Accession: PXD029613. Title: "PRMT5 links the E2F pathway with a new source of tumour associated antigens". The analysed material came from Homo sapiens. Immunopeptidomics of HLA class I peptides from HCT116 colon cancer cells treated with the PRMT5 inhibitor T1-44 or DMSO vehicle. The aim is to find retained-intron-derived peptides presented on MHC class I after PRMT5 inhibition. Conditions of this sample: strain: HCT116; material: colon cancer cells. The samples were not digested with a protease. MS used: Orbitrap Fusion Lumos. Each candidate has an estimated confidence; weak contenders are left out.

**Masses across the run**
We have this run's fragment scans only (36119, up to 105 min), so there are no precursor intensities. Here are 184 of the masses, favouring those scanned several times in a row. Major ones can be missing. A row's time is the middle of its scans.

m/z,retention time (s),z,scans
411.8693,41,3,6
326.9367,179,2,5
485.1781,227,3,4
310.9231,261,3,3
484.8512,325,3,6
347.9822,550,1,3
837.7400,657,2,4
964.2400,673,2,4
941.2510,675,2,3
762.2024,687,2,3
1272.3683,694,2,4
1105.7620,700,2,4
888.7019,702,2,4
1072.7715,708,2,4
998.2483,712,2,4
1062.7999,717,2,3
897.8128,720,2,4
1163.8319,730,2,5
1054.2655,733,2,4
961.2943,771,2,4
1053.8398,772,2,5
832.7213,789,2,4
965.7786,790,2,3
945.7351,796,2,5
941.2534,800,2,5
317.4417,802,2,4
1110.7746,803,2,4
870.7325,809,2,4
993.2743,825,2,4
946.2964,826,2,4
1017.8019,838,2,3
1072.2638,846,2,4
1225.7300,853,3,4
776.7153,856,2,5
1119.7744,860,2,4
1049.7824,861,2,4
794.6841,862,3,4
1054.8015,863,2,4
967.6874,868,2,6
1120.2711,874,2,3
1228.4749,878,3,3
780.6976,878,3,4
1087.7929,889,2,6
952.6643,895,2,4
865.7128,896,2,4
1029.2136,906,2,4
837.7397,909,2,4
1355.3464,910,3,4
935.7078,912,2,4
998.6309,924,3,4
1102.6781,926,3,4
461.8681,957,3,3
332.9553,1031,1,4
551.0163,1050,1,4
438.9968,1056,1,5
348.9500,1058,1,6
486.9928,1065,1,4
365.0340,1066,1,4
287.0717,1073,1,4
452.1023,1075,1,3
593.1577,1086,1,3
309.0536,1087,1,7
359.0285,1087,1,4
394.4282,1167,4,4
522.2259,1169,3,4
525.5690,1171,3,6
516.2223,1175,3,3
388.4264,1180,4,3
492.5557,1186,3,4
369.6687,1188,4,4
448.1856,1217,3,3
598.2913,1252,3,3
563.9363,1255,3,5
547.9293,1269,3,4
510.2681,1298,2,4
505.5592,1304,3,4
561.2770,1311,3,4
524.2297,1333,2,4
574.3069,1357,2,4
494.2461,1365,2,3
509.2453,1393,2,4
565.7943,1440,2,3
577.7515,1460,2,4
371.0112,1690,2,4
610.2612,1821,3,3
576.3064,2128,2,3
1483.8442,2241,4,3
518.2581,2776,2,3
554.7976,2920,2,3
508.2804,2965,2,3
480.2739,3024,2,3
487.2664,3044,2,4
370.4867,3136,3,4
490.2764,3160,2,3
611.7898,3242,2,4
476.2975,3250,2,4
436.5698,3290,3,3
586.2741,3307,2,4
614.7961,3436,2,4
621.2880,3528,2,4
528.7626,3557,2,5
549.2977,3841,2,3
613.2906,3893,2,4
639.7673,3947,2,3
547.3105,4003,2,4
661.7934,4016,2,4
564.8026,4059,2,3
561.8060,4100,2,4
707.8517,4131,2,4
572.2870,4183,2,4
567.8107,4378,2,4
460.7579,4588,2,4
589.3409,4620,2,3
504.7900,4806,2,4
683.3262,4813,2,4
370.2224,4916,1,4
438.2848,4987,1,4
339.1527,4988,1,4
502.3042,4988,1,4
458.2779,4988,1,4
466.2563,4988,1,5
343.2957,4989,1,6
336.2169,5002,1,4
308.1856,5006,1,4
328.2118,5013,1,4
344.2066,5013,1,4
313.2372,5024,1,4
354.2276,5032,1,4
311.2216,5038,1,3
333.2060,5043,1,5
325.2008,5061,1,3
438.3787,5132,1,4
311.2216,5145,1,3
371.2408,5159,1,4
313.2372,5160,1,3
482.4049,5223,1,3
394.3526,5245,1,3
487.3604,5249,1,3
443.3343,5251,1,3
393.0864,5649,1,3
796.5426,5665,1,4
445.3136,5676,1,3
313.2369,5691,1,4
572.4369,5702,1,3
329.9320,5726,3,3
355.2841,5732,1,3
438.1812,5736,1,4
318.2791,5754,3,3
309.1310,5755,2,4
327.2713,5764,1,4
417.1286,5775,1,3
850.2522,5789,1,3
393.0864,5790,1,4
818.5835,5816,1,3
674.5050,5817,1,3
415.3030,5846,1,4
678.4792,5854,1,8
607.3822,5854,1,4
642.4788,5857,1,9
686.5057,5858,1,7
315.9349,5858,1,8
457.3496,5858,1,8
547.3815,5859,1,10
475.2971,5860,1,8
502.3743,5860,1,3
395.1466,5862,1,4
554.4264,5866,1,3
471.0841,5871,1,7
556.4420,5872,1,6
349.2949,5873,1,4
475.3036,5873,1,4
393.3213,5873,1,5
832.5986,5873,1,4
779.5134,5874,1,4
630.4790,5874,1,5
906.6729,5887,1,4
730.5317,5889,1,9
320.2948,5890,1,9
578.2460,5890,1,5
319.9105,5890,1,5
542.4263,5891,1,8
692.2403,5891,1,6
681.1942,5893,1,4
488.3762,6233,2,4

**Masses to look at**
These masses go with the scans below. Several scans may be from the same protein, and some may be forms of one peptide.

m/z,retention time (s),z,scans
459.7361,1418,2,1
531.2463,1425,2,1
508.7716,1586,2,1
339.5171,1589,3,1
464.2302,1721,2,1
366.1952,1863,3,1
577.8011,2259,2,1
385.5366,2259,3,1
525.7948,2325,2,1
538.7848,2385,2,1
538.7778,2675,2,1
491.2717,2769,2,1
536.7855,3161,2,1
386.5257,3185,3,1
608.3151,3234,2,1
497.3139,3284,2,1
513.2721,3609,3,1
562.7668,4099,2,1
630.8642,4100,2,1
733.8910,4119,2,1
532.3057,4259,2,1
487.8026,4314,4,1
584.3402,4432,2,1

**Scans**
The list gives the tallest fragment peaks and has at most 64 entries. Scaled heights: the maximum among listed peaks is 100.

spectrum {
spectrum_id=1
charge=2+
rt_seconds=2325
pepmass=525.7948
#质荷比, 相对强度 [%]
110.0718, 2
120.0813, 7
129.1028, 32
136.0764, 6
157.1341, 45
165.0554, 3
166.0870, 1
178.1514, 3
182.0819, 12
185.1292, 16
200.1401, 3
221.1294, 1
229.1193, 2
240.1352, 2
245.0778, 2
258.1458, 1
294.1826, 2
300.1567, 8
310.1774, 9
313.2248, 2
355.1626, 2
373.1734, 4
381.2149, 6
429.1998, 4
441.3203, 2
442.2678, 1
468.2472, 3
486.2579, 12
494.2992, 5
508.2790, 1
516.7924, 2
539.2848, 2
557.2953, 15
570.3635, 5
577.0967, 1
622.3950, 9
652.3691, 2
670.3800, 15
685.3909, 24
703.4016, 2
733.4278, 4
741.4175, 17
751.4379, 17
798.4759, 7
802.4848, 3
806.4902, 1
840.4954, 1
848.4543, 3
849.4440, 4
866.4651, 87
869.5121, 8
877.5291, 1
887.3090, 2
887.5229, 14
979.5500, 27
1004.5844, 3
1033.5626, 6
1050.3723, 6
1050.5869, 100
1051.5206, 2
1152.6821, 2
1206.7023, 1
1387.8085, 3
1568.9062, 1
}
Ranked matches:
#1 ALDEKIAKY	firm
From: Nucleolar GTP-binding protein 2 (GNL2, Q13823)
Peaks accounted for: 136.08 Y immonium | 157.13 a2 | 182.08 y1 | 185.13 b2 | 200.14 int. AK | 229.12 int. LD | 240.14 int. EK-H2O | 245.08 int. DE | 258.15 int. EK | 300.16 b3 | 310.18 y2 | 313.22 int. KIA | 355.16 int. DEK-H2O | 373.17 int. DEK | 381.21 y3 | 429.20 b4 | 441.32 int. KIAK | 442.27 int. EKIA | 486.26 int. LDEK | 494.30 y4 | 516.79 precursor-H2O²⁺ | 539.28 b5-H2O | 557.30 b5 | 622.40 y5 | 652.37 b6-H2O | 670.38 b6 | 733.43 y6-H2O | 741.42 b7 | 751.44 y6 | 848.45 y7-H2O | 849.44 y7-NH3 | 866.47 y7 | 869.51 b8 | 979.55 y8 | 1050.59 precursor

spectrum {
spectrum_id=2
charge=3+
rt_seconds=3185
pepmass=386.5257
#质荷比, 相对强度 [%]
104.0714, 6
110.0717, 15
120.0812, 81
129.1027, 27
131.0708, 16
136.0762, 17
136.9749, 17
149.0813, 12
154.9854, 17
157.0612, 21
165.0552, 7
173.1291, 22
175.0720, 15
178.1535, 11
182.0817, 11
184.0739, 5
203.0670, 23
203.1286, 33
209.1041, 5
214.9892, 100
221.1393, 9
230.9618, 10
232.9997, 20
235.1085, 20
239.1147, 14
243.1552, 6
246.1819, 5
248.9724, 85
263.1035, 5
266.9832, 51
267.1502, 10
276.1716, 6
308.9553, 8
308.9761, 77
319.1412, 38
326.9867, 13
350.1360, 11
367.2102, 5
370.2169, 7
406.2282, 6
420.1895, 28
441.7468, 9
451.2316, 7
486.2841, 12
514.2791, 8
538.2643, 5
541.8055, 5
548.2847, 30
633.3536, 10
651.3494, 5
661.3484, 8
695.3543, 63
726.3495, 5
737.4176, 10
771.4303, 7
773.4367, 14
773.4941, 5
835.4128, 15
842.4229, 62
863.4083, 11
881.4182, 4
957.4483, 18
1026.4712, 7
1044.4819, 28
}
Ranked matches:
#1 LSDFFKTHY	firm
From: FACT complex subunit SSRP1 (SSRP1, Q08945)
Peaks accounted for: 110.07 H immonium | 120.08 F immonium | 136.08 Y immonium | 173.13 a2 | 182.08 y1 | 319.14 y2 | 350.14 int. SDF | 367.21 int. KTH | 420.19 y3 | 514.28 int. FKTH | 538.26 int. DFFK | 548.28 y4 | 695.35 y5 | 842.42 y6 | 957.45 y7 | 1026.47 y8-H2O | 1044.48 y8

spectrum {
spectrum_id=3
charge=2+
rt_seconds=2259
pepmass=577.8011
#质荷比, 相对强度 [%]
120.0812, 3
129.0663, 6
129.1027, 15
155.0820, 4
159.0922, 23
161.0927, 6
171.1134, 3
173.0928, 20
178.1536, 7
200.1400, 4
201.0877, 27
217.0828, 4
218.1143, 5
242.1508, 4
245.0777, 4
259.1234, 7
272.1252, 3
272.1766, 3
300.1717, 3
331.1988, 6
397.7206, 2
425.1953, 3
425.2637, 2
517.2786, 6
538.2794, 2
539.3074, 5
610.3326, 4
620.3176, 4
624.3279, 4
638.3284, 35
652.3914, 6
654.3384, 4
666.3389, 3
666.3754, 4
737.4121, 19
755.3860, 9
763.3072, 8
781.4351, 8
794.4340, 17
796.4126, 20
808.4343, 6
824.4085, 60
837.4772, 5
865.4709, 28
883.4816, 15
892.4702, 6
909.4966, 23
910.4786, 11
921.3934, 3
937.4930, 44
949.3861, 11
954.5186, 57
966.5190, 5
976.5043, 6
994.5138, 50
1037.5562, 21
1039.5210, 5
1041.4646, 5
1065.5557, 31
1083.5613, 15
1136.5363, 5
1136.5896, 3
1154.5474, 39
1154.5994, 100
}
Ranked matches:
#1 AEAKTHWLGAA	firm
From: Secretogranin-2 (SCG2, P13521)
Peaks accounted for: 129.07 int. GA | 159.09 W immonium | 161.09 y2 | 171.11 int. LG | 173.09 a2 | 200.14 int. AK | 201.09 b2 | 218.11 y3 | 242.15 int. LGA | 272.13 b3 | 272.18 int. WL-CO | 300.17 int. WL | 331.20 y4 | 425.20 int. THW | 517.28 y5 | 538.28 int. THWL | 610.33 a6 | 620.32 b6-H2O | 638.33 b6 | 654.34 y6 | 755.39 y7 | 796.41 a7 | 824.41 b7 | 865.47 y8-H2O | 883.48 y8 | 909.50 a8 | 937.49 b8 | 954.52 y9 | 966.52 a9 | 976.50 b9-H2O | 994.51 b9 | 1037.56 a10 | 1065.56 b10 | 1083.56 y10 | 1154.60 precursor

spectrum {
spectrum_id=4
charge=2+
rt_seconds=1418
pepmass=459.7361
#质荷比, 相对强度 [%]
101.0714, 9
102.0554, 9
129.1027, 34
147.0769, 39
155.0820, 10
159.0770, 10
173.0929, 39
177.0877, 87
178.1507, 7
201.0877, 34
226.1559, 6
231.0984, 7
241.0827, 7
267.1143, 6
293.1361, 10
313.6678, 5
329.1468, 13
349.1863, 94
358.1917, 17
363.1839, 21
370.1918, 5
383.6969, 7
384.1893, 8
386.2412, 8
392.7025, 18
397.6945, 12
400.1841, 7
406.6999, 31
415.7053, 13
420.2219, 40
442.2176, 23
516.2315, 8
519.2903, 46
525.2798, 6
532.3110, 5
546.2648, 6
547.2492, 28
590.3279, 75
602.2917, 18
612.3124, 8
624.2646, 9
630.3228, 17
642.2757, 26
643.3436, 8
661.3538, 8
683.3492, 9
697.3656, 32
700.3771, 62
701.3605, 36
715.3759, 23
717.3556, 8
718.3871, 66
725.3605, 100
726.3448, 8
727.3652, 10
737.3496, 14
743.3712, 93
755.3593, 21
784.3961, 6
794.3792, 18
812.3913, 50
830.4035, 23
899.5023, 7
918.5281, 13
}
Ranked matches:
#1 AEQAVSRSA	firm
From: Proline-serine-threonine phosphatase-interacting protein 2 (PSTPIP2, Q9H939)
Peaks accounted for: 101.07 Q immonium | 102.06 E immonium | 159.08 y2-H2O | 173.09 a2 | 177.09 y2 | 201.09 b2 | 329.15 b3 | 363.18 b7-NH3²⁺ | 400.18 b4 | 406.70 b8-NH3²⁺ | 415.71 y8-NH3²⁺ | 420.22 y4 | 519.29 y5 | 590.33 y6 | 700.38 y7-H2O | 701.36 y7-NH3 | 718.39 y7 | 725.36 b7-NH3 | 812.39 b8-NH3 | 830.40 y8-NH3

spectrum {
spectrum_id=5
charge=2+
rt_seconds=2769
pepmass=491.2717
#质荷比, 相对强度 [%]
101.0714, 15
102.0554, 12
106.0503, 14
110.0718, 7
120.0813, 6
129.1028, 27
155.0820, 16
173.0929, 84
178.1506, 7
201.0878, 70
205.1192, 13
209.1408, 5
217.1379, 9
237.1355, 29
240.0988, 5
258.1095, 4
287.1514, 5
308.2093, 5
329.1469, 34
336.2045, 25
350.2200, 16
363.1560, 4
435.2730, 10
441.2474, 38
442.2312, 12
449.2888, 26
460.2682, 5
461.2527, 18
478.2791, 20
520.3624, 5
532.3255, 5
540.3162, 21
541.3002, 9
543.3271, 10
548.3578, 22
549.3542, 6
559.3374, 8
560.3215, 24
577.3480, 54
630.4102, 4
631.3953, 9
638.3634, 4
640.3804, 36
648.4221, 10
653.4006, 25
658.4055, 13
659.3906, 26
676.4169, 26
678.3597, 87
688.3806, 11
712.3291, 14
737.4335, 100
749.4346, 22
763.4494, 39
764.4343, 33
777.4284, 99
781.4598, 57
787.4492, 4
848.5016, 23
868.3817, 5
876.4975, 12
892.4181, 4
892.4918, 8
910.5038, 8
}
Ranked matches:
#1 AEQLVHVVS	firm
From: Intermembrane lipid transfer protein VPS13B (VPS13B, Q7Z7G8)
Peaks accounted for: 101.07 Q immonium | 102.06 E immonium | 106.05 y1 | 110.07 H immonium | 173.09 a2 | 201.09 b2 | 205.12 y2 | 209.14 int. VH-CO | 237.14 int. VH | 240.10 int. EQ-H2O | 258.11 int. EQ | 329.15 b3 | 336.20 int. VHV | 350.22 int. LVH | 435.27 int. VHVV | 441.25 y4 | 442.23 b4 | 449.29 int. LVHV | 478.28 int. QLVH | 540.32 y5 | 541.30 b5 | 653.40 y6 | 678.36 b6 | 749.43 a7 | 763.45 y7-H2O | 764.43 y7-NH3 | 777.43 b7 | 781.46 y7 | 848.50 a8 | 876.50 b8 | 892.49 y8-H2O | 910.50 y8

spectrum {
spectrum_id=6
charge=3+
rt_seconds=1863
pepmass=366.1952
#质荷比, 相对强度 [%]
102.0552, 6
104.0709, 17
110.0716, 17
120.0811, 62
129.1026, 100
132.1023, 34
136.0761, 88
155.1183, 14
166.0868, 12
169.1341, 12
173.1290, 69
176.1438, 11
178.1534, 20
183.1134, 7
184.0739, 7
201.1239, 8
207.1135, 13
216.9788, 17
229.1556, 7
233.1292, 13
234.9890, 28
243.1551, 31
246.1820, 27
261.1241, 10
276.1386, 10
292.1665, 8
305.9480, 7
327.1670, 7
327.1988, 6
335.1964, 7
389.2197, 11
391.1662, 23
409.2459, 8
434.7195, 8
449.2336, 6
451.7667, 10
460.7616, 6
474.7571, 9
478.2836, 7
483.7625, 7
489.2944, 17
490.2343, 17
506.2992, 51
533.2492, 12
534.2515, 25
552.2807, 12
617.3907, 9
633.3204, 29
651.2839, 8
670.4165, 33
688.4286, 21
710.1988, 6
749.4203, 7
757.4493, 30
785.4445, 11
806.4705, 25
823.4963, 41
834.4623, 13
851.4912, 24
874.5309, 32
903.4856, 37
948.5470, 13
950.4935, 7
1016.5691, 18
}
Ranked matches:
#1 TVM[Oxidation]KDPYKV	firm
From: Nucleolar GTP-binding protein 2 (GNL2, Q13823)
Peaks accounted for: 136.08 Y immonium | 173.13 a2 | 183.11 b2-H2O | 201.12 b2 | 229.16 y2-NH3 | 246.18 y2 | 389.22 int. PYK | 391.17 int. M[Oxidation]KD | 409.25 y3 | 490.23 int. VM[Oxidation]KD | 506.30 y4 | 749.42 y6

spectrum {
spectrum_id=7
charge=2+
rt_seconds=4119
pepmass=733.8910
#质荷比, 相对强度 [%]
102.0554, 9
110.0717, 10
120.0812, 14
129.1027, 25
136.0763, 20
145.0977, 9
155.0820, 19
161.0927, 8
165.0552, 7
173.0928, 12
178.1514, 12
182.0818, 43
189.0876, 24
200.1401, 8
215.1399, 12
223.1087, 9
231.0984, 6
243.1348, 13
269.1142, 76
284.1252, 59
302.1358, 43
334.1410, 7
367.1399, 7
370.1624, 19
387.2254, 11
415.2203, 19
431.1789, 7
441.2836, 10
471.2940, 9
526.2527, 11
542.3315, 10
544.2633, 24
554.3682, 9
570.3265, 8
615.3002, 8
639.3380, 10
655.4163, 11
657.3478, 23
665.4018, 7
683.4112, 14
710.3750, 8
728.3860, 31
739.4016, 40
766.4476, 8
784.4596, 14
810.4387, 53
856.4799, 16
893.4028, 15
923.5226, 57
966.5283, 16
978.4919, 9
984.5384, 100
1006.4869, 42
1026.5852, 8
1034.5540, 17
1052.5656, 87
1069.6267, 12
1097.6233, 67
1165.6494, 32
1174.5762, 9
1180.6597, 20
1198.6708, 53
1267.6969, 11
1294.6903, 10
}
Ranked matches:
#1 ATEIELAKQITSY	firm
From: T-complex protein 1 subunit theta (CCT8, P50990)
Peaks accounted for: 102.06 E immonium | 136.08 Y immonium | 145.10 a2 | 155.08 b2-H2O | 161.09 int. TS-CO | 173.09 b2 | 182.08 y1 | 189.09 int. TS | 200.14 int. AK | 215.14 int. IT | 231.10 int. TE | 243.13 int. EI | 269.11 y2 | 284.13 b3-H2O | 302.14 b3 | 370.16 y3 | 387.23 a4 | 415.22 b4 | 441.28 int. LAKQ | 471.29 int. KQIT | 526.25 b5-H2O | 544.26 b5 | 639.34 b6-H2O | 657.35 b6 | 710.38 b7-H2O | 728.39 b7 | 739.40 y6 | 810.44 y7 | 856.48 b8 | 923.52 y8 | 966.53 b9-H2O | 984.54 b9 | 1034.55 y9-H2O | 1052.57 y9 | 1069.63 a10 | 1097.62 b10 | 1165.65 y10 | 1180.66 b11-H2O | 1198.67 b11 | 1267.70 b12-H2O | 1294.69 y11

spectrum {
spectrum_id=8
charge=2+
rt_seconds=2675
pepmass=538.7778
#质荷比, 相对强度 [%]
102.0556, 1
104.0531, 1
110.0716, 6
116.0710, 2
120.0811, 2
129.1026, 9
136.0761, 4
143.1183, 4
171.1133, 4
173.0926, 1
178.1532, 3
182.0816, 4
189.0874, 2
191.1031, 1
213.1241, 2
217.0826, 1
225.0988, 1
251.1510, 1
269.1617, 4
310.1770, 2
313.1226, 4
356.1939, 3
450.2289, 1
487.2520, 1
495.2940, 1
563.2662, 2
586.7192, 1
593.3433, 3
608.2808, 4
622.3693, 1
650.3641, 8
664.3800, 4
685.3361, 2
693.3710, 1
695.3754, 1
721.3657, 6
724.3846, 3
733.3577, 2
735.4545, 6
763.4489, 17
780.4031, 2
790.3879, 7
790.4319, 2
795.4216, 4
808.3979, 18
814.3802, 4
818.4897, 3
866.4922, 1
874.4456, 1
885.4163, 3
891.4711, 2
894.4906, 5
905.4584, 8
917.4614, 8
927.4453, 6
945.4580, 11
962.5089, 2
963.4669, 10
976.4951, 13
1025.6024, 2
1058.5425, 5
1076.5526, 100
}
Ranked matches:
#1 [Gln->pyro-Glu]-QRNPEISHL	firm
From: Ubiquilin-2 (UBQLN2, Q9UHD9)
Peaks accounted for: 102.06 E immonium | 110.07 H immonium | 251.15 y2-H2O | 269.16 y2 | 356.19 y3 | 608.28 b5 | 693.37 a6 | 695.38 y6 | 721.37 b6 | 780.40 a7 | 790.39 b7-H2O | 808.40 b7 | 917.46 a8 | 927.45 b8-H2O | 945.46 b8 | 1076.55 precursor
Likely co-fragmented peptide: VADKVHLMY/2 at m/z 538.28, with 171.11 b2 | 182.08 y1 | 313.12 y2 | 563.27 y4 | 650.36 b6 | 763.45 b7 | 790.43 y6 | 894.49 b8 | 905.46 y7 | 976.50 y8

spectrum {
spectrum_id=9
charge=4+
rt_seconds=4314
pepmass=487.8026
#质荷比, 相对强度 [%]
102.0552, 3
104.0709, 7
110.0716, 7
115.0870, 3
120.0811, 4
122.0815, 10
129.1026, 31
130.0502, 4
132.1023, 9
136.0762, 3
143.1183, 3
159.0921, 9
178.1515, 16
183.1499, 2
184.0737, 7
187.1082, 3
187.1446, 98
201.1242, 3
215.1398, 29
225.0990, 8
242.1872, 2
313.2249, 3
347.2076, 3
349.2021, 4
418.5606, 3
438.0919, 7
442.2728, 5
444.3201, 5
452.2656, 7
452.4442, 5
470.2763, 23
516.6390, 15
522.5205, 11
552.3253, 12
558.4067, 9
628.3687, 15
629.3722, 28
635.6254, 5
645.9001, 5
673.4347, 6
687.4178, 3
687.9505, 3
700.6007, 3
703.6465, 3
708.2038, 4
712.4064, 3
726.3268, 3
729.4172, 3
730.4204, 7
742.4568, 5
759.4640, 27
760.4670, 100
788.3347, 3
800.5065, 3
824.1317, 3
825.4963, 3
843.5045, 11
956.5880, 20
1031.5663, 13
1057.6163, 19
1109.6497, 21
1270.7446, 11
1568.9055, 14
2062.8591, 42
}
Ranked matches: no peptide assigned

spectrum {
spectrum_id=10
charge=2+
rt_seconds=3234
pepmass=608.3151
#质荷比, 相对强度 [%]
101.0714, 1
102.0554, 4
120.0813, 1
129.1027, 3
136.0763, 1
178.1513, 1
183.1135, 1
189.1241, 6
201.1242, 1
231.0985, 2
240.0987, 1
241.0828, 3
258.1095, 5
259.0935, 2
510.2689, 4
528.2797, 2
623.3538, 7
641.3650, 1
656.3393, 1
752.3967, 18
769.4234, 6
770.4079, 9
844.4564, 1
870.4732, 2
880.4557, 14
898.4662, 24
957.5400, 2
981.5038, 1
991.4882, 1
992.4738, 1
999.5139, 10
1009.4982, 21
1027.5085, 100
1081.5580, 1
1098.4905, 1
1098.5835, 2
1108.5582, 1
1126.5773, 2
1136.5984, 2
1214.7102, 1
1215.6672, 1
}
Ranked matches:
#1 EELRLEQEVA	firm
From: Rootletin (CROCC, Q5TZA2)
Peaks accounted for: 101.07 Q immonium | 102.06 a1 | 189.12 y2 | 231.10 a2 | 240.10 int. EQ-H2O | 241.08 b2-H2O | 258.11 int. EQ | 259.09 b2 | 510.27 b4-H2O | 528.28 b4 | 623.35 b5-H2O | 641.37 b5 | 752.40 b6-H2O | 770.41 b6 | 844.46 y7 | 870.47 a7 | 880.46 b7-H2O | 898.47 b7 | 957.54 y8 | 999.51 a8 | 1009.50 b8-H2O | 1027.51 b8 | 1098.58 a9 | 1108.56 b9-H2O | 1126.58 b9

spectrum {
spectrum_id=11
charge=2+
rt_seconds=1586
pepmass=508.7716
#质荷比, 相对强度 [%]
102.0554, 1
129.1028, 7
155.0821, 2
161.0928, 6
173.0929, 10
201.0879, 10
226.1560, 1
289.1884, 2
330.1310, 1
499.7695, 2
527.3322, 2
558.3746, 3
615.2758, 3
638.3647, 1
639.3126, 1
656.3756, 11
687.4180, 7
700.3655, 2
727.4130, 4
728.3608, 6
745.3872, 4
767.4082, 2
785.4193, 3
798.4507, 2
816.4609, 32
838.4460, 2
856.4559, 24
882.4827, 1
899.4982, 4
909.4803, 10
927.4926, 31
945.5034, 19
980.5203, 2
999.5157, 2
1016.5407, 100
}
Ranked matches:
#1 AEEERLKAA	firm
From: Protein Spindly (SPDL1, Q96EA4)
Peaks accounted for: 102.06 E immonium | 161.09 y2 | 173.09 a2 | 201.09 b2 | 289.19 y3 | 330.13 b3 | 499.77 precursor-H2O²⁺ | 527.33 int. ERLK | 558.37 y5 | 615.28 b5 | 687.42 y6 | 700.37 a6 | 728.36 b6 | 798.45 y7-H2O | 816.46 y7 | 838.45 b7-H2O | 856.46 b7 | 899.50 a8 | 909.48 b8-H2O | 927.49 b8 | 945.50 y8 | 1016.54 precursor

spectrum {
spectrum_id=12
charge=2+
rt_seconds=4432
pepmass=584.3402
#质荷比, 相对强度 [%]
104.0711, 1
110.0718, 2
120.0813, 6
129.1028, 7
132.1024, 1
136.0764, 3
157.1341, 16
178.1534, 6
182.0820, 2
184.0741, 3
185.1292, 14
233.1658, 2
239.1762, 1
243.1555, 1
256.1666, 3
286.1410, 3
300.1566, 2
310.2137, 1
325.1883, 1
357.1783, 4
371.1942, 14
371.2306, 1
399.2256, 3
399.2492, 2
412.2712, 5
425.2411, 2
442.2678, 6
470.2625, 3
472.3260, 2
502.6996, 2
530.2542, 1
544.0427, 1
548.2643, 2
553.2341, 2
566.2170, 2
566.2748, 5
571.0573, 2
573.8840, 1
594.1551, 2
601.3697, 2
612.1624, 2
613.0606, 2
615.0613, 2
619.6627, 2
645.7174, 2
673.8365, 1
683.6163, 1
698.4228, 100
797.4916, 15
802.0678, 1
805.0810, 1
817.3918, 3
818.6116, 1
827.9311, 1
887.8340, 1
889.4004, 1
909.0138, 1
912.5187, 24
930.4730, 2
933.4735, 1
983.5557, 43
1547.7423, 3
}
Ranked matches:
#1 ALADVPELARL	firm
From: 1,4-alpha-glucan-branching enzyme (GBE1, Q04446)
Peaks accounted for: 132.10 y1 | 157.13 a2 | 185.13 b2 | 256.17 b3 | 286.14 int. ADV | 300.16 int. LAD | 371.19 b4 | 399.23 int. LADV | 399.25 y7²⁺ | 442.27 a5 | 470.26 b5 | 472.33 y4 | 601.37 y5 | 698.42 y6 | 797.49 y7 | 912.52 y8 | 983.56 y9

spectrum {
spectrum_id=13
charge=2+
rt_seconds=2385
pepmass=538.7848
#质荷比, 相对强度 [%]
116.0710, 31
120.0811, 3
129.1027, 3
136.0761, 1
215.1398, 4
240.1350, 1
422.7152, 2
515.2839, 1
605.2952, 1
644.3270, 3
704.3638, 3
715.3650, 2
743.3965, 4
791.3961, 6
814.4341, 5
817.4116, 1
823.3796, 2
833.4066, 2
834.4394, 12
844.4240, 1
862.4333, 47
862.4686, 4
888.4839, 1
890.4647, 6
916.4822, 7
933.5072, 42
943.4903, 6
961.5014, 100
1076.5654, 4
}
Ranked matches:
#1 KEKEEFAVP	firm
From: Ubiquilin-2 (UBQLN2, Q9UHD9) (or a close relative)
Peaks accounted for: 116.07 y1 | 120.08 F immonium | 215.14 y2 | 240.14 b2-H2O | 422.72 b7-H2O²⁺ | 515.28 b4 | 644.33 b5 | 791.40 b6 | 834.44 a7 | 844.42 b7-H2O | 862.43 b7 | 933.51 a8 | 943.49 b8-H2O | 961.50 b8 | 1076.57 precursor

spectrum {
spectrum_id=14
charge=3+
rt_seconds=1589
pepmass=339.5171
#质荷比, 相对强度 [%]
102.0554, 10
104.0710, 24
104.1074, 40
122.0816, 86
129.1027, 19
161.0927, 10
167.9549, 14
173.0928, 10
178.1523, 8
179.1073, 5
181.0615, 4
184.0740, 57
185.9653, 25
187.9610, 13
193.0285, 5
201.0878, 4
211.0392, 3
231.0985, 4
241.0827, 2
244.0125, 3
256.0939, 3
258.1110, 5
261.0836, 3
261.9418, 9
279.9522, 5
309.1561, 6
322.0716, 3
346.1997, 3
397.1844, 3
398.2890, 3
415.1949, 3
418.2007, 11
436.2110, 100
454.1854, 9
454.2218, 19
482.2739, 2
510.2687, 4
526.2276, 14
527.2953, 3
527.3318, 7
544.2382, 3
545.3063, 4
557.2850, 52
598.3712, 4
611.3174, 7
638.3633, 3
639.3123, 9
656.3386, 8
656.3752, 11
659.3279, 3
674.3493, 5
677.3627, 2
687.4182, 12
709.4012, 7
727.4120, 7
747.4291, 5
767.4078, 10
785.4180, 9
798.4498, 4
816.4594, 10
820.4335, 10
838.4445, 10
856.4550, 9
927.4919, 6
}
Ranked matches:
#1 EERIKEAAA	good
Peaks accounted for: 102.06 a1 | 161.09 y2 | 231.10 a2 | 241.08 b2-H2O | 397.18 b3-H2O | 415.19 b3 | 510.27 b4-H2O | 638.36 b5-H2O | 656.38 b5 | 767.41 b6-H2O | 785.42 b6 | 838.44 b7-H2O | 856.46 b7 | 927.49 b8

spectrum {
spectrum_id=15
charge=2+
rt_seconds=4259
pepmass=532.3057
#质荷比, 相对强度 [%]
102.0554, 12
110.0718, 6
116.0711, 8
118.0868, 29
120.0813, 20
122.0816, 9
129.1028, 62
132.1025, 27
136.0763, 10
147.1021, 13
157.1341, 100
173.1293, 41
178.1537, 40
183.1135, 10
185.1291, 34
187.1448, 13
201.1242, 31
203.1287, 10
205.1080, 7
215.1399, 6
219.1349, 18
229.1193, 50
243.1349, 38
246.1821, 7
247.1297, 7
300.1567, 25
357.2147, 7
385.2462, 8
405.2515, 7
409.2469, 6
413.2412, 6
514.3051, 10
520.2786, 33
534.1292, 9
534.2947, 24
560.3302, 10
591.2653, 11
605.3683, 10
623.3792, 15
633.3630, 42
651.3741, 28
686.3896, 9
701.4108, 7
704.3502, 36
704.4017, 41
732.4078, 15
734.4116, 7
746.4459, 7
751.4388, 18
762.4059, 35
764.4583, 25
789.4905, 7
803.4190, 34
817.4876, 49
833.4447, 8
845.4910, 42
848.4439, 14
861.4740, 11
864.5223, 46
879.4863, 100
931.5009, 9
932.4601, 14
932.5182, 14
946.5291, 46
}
Ranked matches:
#1 ALDIKYIEV	firm
From: Tensin-4 (TNS4, Q8IZW8)
Peaks accounted for: 102.06 E immonium | 118.09 y1 | 136.08 Y immonium | 157.13 a2 | 185.13 b2 | 215.14 int. IE-CO | 229.12 y2-H2O | 243.13 int. IE | 247.13 y2 | 300.16 b3 | 357.21 int. DIK | 385.25 a4 | 405.25 int. IKY | 409.25 b7²⁺ | 413.24 b4 | 520.28 int. DIKY | 534.29 int. KYIE | 633.36 y5-H2O | 651.37 y5 | 686.39 b6-H2O | 704.40 b6 | 746.45 y6-H2O | 764.46 y6 | 789.49 a7 | 817.49 b7 | 861.47 y7-H2O | 879.49 y7 | 946.53 b8
Likely co-fragmented peptide: KMAEMLVEL/2 at m/z 532.28, with 132.10 y1 | 591.27 b5 | 704.35 b6 | 803.42 b7 | 932.46 b8

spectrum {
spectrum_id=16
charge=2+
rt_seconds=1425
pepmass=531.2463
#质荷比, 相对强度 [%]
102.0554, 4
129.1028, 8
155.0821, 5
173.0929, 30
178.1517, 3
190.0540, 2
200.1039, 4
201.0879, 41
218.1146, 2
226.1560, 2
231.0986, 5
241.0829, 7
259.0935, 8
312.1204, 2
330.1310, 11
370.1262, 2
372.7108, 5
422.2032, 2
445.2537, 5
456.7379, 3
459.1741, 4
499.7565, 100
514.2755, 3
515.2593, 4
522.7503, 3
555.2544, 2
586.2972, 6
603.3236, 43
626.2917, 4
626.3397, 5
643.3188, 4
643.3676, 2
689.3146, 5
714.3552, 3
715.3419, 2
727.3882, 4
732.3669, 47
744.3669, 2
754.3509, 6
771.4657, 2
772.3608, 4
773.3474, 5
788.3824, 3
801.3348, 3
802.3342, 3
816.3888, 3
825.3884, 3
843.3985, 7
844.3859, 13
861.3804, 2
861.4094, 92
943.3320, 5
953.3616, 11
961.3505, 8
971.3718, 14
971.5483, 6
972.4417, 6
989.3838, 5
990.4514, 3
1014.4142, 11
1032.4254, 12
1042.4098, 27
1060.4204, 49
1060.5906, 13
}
Ranked matches:
#1 AEEEASRAQA	firm
From: Myosin-14 (MYH14, Q7Z406)
Peaks accounted for: 102.06 E immonium | 173.09 a2 | 200.10 y2-H2O | 201.09 b2 | 218.11 y2 | 231.10 int. EE-CO | 241.08 int. EE-H2O | 259.09 int. EE | 312.12 b3-H2O | 330.13 b3 | 422.20 y8-H2O²⁺ | 445.25 y4 | 459.17 b4 | 514.28 y5-H2O | 515.26 y5-NH3 | 586.30 y6-NH3 | 603.32 y6 | 714.36 y7-H2O | 715.34 y7-NH3 | 732.37 y7 | 773.35 b7 | 816.39 a8 | 843.40 y8-H2O | 844.39 b8 | 861.41 y8 | 972.44 b9 | 990.45 y9

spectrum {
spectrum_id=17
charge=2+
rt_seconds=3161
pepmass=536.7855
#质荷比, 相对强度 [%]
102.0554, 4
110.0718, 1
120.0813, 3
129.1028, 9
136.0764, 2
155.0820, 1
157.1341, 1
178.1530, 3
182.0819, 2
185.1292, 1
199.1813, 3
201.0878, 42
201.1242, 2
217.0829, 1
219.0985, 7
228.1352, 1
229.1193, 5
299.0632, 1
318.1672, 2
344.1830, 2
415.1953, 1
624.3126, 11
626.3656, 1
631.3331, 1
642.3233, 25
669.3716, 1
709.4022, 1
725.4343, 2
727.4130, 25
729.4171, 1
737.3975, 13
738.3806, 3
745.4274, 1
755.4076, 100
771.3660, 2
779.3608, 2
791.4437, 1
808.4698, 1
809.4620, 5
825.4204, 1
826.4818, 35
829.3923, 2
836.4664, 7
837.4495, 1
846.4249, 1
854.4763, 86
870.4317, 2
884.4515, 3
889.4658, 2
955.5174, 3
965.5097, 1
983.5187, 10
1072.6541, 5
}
Ranked matches:
#1 EERLNLVEA	firm
From: DNA mismatch repair protein Msh2 (MSH2, P43246)
Peaks accounted for: 102.06 a1 | 201.09 y2-H2O | 201.12 int. VE-CO | 219.10 y2 | 228.14 int. LN | 229.12 int. VE | 318.17 y3 | 415.20 b3 | 624.31 b5-H2O | 642.32 b5 | 727.41 a6 | 737.40 b6-H2O | 738.38 b6-NH3 | 755.41 b6 | 826.48 a7 | 836.47 b7-H2O | 837.45 b7-NH3 | 854.48 b7 | 965.51 b8-H2O | 983.52 b8

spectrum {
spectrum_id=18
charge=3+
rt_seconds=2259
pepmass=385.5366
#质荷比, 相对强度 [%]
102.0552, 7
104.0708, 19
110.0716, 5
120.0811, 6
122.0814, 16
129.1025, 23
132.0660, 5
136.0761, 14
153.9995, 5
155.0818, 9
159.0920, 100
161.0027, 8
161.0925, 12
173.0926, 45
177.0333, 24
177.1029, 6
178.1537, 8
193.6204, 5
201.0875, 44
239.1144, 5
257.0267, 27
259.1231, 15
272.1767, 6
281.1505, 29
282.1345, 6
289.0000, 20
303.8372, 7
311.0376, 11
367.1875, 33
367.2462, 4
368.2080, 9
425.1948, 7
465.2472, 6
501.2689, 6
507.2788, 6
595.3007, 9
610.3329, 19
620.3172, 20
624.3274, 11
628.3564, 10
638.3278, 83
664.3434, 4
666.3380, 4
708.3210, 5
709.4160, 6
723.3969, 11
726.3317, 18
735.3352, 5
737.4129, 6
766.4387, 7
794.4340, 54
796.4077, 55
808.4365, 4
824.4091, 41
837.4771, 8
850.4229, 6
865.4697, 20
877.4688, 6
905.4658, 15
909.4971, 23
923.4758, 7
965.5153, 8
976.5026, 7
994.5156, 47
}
The same neutral mass as scan 3, at another charge and at about the same time. Recurring here: that scan's b2, b6, b7, b9 and y2.
Ranked matches:
#1 AEAKTHWLGAA	firm
From: Secretogranin-2 (SCG2, P13521)
Peaks accounted for: 102.06 E immonium | 110.07 H immonium | 159.09 W immonium | 161.09 y2 | 173.09 a2 | 201.09 b2 | 425.19 int. THW | 501.27 b5 | 610.33 a6 | 620.32 b6-H2O | 638.33 b6 | 796.41 a7 | 824.41 b7 | 865.47 y8-H2O | 976.50 b9-H2O | 994.52 b9

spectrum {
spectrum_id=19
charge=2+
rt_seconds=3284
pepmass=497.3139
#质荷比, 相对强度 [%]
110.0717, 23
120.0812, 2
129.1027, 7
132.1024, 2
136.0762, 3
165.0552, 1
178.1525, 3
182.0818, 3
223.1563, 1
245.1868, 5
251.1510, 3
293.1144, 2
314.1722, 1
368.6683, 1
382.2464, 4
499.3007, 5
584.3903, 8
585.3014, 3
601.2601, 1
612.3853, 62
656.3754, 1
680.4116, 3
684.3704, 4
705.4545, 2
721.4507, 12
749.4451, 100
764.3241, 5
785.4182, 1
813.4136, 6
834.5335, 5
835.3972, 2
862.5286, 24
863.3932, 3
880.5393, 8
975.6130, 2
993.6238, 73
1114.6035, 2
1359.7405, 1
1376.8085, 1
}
Ranked matches:
#1 TQRLLHLL	fair
Peaks accounted for: 110.07 H immonium | 132.10 y1 | 223.16 int. LH-CO | 245.19 y2 | 251.15 int. LH | 382.25 y3 | 499.30 b4 | 584.39 a5 | 612.39 b5 | 721.45 a6 | 749.45 b6 | 834.53 a7 | 862.53 b7 | 993.62 precursor

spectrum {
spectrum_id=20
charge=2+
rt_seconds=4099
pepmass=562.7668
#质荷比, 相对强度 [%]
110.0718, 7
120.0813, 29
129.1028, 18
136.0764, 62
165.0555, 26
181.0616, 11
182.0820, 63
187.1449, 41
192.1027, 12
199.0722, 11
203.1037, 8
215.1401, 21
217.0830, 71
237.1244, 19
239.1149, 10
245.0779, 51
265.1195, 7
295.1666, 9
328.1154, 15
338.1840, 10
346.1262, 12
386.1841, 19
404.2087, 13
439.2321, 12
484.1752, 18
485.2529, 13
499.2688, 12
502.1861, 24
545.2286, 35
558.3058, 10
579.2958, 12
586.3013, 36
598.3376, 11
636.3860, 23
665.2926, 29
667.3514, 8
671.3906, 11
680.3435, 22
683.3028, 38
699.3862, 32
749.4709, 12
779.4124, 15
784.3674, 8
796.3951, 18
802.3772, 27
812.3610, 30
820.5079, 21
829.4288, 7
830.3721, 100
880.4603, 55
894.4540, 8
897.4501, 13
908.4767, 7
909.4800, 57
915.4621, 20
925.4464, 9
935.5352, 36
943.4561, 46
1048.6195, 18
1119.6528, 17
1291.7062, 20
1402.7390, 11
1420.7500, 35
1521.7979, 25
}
Ranked matches:
#1 DETVTHFIY	firm
From: DNA topoisomerase 2-binding protein 1 (TOPBP1, Q92547)
Peaks accounted for: 110.07 H immonium | 120.08 F immonium | 136.08 Y immonium | 182.08 y1 | 217.08 a2 | 239.11 int. TH | 245.08 b2 | 295.17 y2 | 328.12 b3-H2O | 338.18 int. VTH | 346.13 b3 | 386.18 int. THF | 439.23 int. TVTH | 485.25 int. VTHF | 499.27 int. THFI | 579.30 y4 | 665.29 b6-H2O | 680.34 y5 | 683.30 b6 | 779.41 y6 | 802.38 a7 | 812.36 b7-H2O | 830.37 b7 | 880.46 y7 | 915.46 a8 | 925.45 b8-H2O | 943.46 b8

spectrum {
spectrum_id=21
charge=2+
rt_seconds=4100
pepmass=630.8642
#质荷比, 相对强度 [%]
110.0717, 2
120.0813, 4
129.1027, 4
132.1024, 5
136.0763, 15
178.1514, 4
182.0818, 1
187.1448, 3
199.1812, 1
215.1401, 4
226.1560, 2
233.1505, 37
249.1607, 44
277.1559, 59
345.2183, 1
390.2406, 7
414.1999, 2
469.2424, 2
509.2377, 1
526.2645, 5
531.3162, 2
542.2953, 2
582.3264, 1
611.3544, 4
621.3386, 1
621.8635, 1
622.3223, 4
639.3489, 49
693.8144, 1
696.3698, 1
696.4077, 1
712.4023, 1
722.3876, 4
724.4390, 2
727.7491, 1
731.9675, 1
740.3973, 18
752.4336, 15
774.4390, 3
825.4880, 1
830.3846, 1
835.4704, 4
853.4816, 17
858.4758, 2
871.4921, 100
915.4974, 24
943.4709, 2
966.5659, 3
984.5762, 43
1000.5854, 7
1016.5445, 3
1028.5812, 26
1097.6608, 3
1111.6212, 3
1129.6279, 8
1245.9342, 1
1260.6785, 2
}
Ranked matches:
#1 YLLPKDQGITL	firm
From: Cyclin-D1-binding protein 1 (CCNDBP1, O95273)
Peaks accounted for: 132.10 y1 | 136.08 Y immonium | 215.14 y2-H2O | 226.16 int. PK | 233.15 y2 | 249.16 a2 | 277.16 b2 | 390.24 b3 | 414.20 int. DQGI | 469.24 int. PKDQ | 526.26 int. PKDQG | 531.32 y5 | 621.86 precursor-H2O²⁺ | 639.35 int. PKDQGI | 712.40 b6-H2O | 774.44 y7 | 853.48 y8-H2O | 858.48 b7 | 871.49 y8 | 915.50 b8 | 966.57 y9-H2O | 984.58 y9 | 1000.59 a9 | 1028.58 b9 | 1097.66 y10 | 1111.62 b10-H2O | 1129.63 b10

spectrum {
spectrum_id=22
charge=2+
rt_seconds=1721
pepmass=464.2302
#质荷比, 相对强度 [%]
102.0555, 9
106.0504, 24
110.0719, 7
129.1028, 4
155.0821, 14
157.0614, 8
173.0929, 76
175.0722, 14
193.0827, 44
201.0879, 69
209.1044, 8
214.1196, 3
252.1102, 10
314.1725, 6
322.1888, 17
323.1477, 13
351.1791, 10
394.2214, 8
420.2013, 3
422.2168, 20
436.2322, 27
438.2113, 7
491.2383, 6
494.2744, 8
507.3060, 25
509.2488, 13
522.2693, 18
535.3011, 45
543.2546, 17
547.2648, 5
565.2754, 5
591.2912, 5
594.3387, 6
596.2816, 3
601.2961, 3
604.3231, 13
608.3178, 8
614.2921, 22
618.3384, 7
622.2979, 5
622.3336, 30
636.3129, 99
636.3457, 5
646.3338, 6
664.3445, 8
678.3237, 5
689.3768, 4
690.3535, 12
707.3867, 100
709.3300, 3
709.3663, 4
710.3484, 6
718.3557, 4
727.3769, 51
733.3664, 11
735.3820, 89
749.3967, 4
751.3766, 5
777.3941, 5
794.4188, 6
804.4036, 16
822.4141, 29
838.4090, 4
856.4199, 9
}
Ranked matches:
#1 AEIAHNVSS	firm
From: Large ribosomal subunit protein eL32 (RPL32, P62910)
Peaks accounted for: 102.06 E immonium | 106.05 y1 | 110.07 H immonium | 173.09 a2 | 175.07 y2-H2O | 193.08 y2 | 201.09 b2 | 209.10 int. AH | 214.12 int. NV | 252.11 int. HN | 314.17 b3 | 322.19 int. IAH | 323.15 int. AHN | 351.18 int. HNV | 420.20 y8-NH3²⁺ | 422.22 int. AHNV | 436.23 int. IAHN | 438.21 int. HNVS | 494.27 a5 | 522.27 b5 | 543.25 y5 | 596.28 y6-H2O | 608.32 a6 | 614.29 y6 | 636.31 b6 | 707.39 a7 | 709.37 y7-H2O | 710.35 y7-NH3 | 718.36 b7-NH3 | 727.38 y7 | 735.38 b7 | 794.42 a8 | 804.40 b8-H2O | 822.41 b8 | 838.41 y8-H2O | 856.42 y8

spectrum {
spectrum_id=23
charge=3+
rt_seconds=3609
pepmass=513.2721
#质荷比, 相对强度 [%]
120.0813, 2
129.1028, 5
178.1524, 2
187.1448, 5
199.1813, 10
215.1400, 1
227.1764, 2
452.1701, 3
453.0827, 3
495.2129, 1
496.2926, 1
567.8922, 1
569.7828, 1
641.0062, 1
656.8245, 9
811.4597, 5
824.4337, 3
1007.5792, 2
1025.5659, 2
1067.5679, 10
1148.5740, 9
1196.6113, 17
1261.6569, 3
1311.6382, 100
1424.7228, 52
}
Ranked matches:
#1 LLDESRPLFERY	good
From: Deoxyhypusine hydroxylase (DOHH, Q9BU89)
Peaks accounted for: 120.08 F immonium | 199.18 a2 | 227.18 b2 | 824.43 y6 | 1067.57 y8 | 1196.61 y9 | 1311.64 y10 | 1424.72 y11

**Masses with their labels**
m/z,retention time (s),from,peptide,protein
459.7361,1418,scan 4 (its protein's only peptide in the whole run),AEQAVSRSA,PSTPIP2 (rests on one peptide)
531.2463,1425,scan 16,AEEEASRAQA,MYH14
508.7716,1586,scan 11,AEEERLKAA,SPDL1
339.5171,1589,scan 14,EERIKEAAA,-
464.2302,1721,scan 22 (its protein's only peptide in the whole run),AEIAHNVSS,RPL32 (rests on one peptide)
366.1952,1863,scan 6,TVM[Oxidation]KDPYKV,GNL2
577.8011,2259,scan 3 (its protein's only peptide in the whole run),AEAKTHWLGAA,SCG2 (rests on one peptide)
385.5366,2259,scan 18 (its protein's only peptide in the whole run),AEAKTHWLGAA,SCG2 (rests on one peptide)
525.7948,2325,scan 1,ALDEKIAKY,GNL2
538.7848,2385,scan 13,KEKEEFAVP,UBQLN2 (or a close relative)
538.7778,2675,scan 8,[Gln->pyro-Glu]-QRNPEISHL,UBQLN2
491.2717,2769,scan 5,AEQLVHVVS,VPS13B
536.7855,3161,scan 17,EERLNLVEA,MSH2
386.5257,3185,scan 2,LSDFFKTHY,SSRP1
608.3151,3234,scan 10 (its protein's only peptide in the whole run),EELRLEQEVA,CROCC (rests on one peptide)
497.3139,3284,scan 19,TQRLLHLL (uncertain),-
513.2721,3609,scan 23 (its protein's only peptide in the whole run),LLDESRPLFERY,DOHH (rests on one peptide)
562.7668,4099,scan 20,DETVTHFIY,TOPBP1
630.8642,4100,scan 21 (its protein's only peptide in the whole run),YLLPKDQGITL,CCNDBP1 (rests on one peptide)
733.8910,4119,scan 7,ATEIELAKQITSY,CCT8
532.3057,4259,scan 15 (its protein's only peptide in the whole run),ALDIKYIEV,TNS4 (rests on one peptide)
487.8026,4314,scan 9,not assigned,-
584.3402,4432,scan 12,ALADVPELARL,GBE1

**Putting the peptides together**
- Scans 1 and 6: 2 peptides of Nucleolar GTP-binding protein 2 (GNL2, Q13823). These scans cover residues 101-109 and 599-607 of its 731 residues.
- Scans 8 and 13: 2 peptides of Ubiquilin-2 (UBQLN2, Q9UHD9). These scans cover residues 41-49 and 216-224 of its 624 residues. 1 of the peptides could also come from a close relative.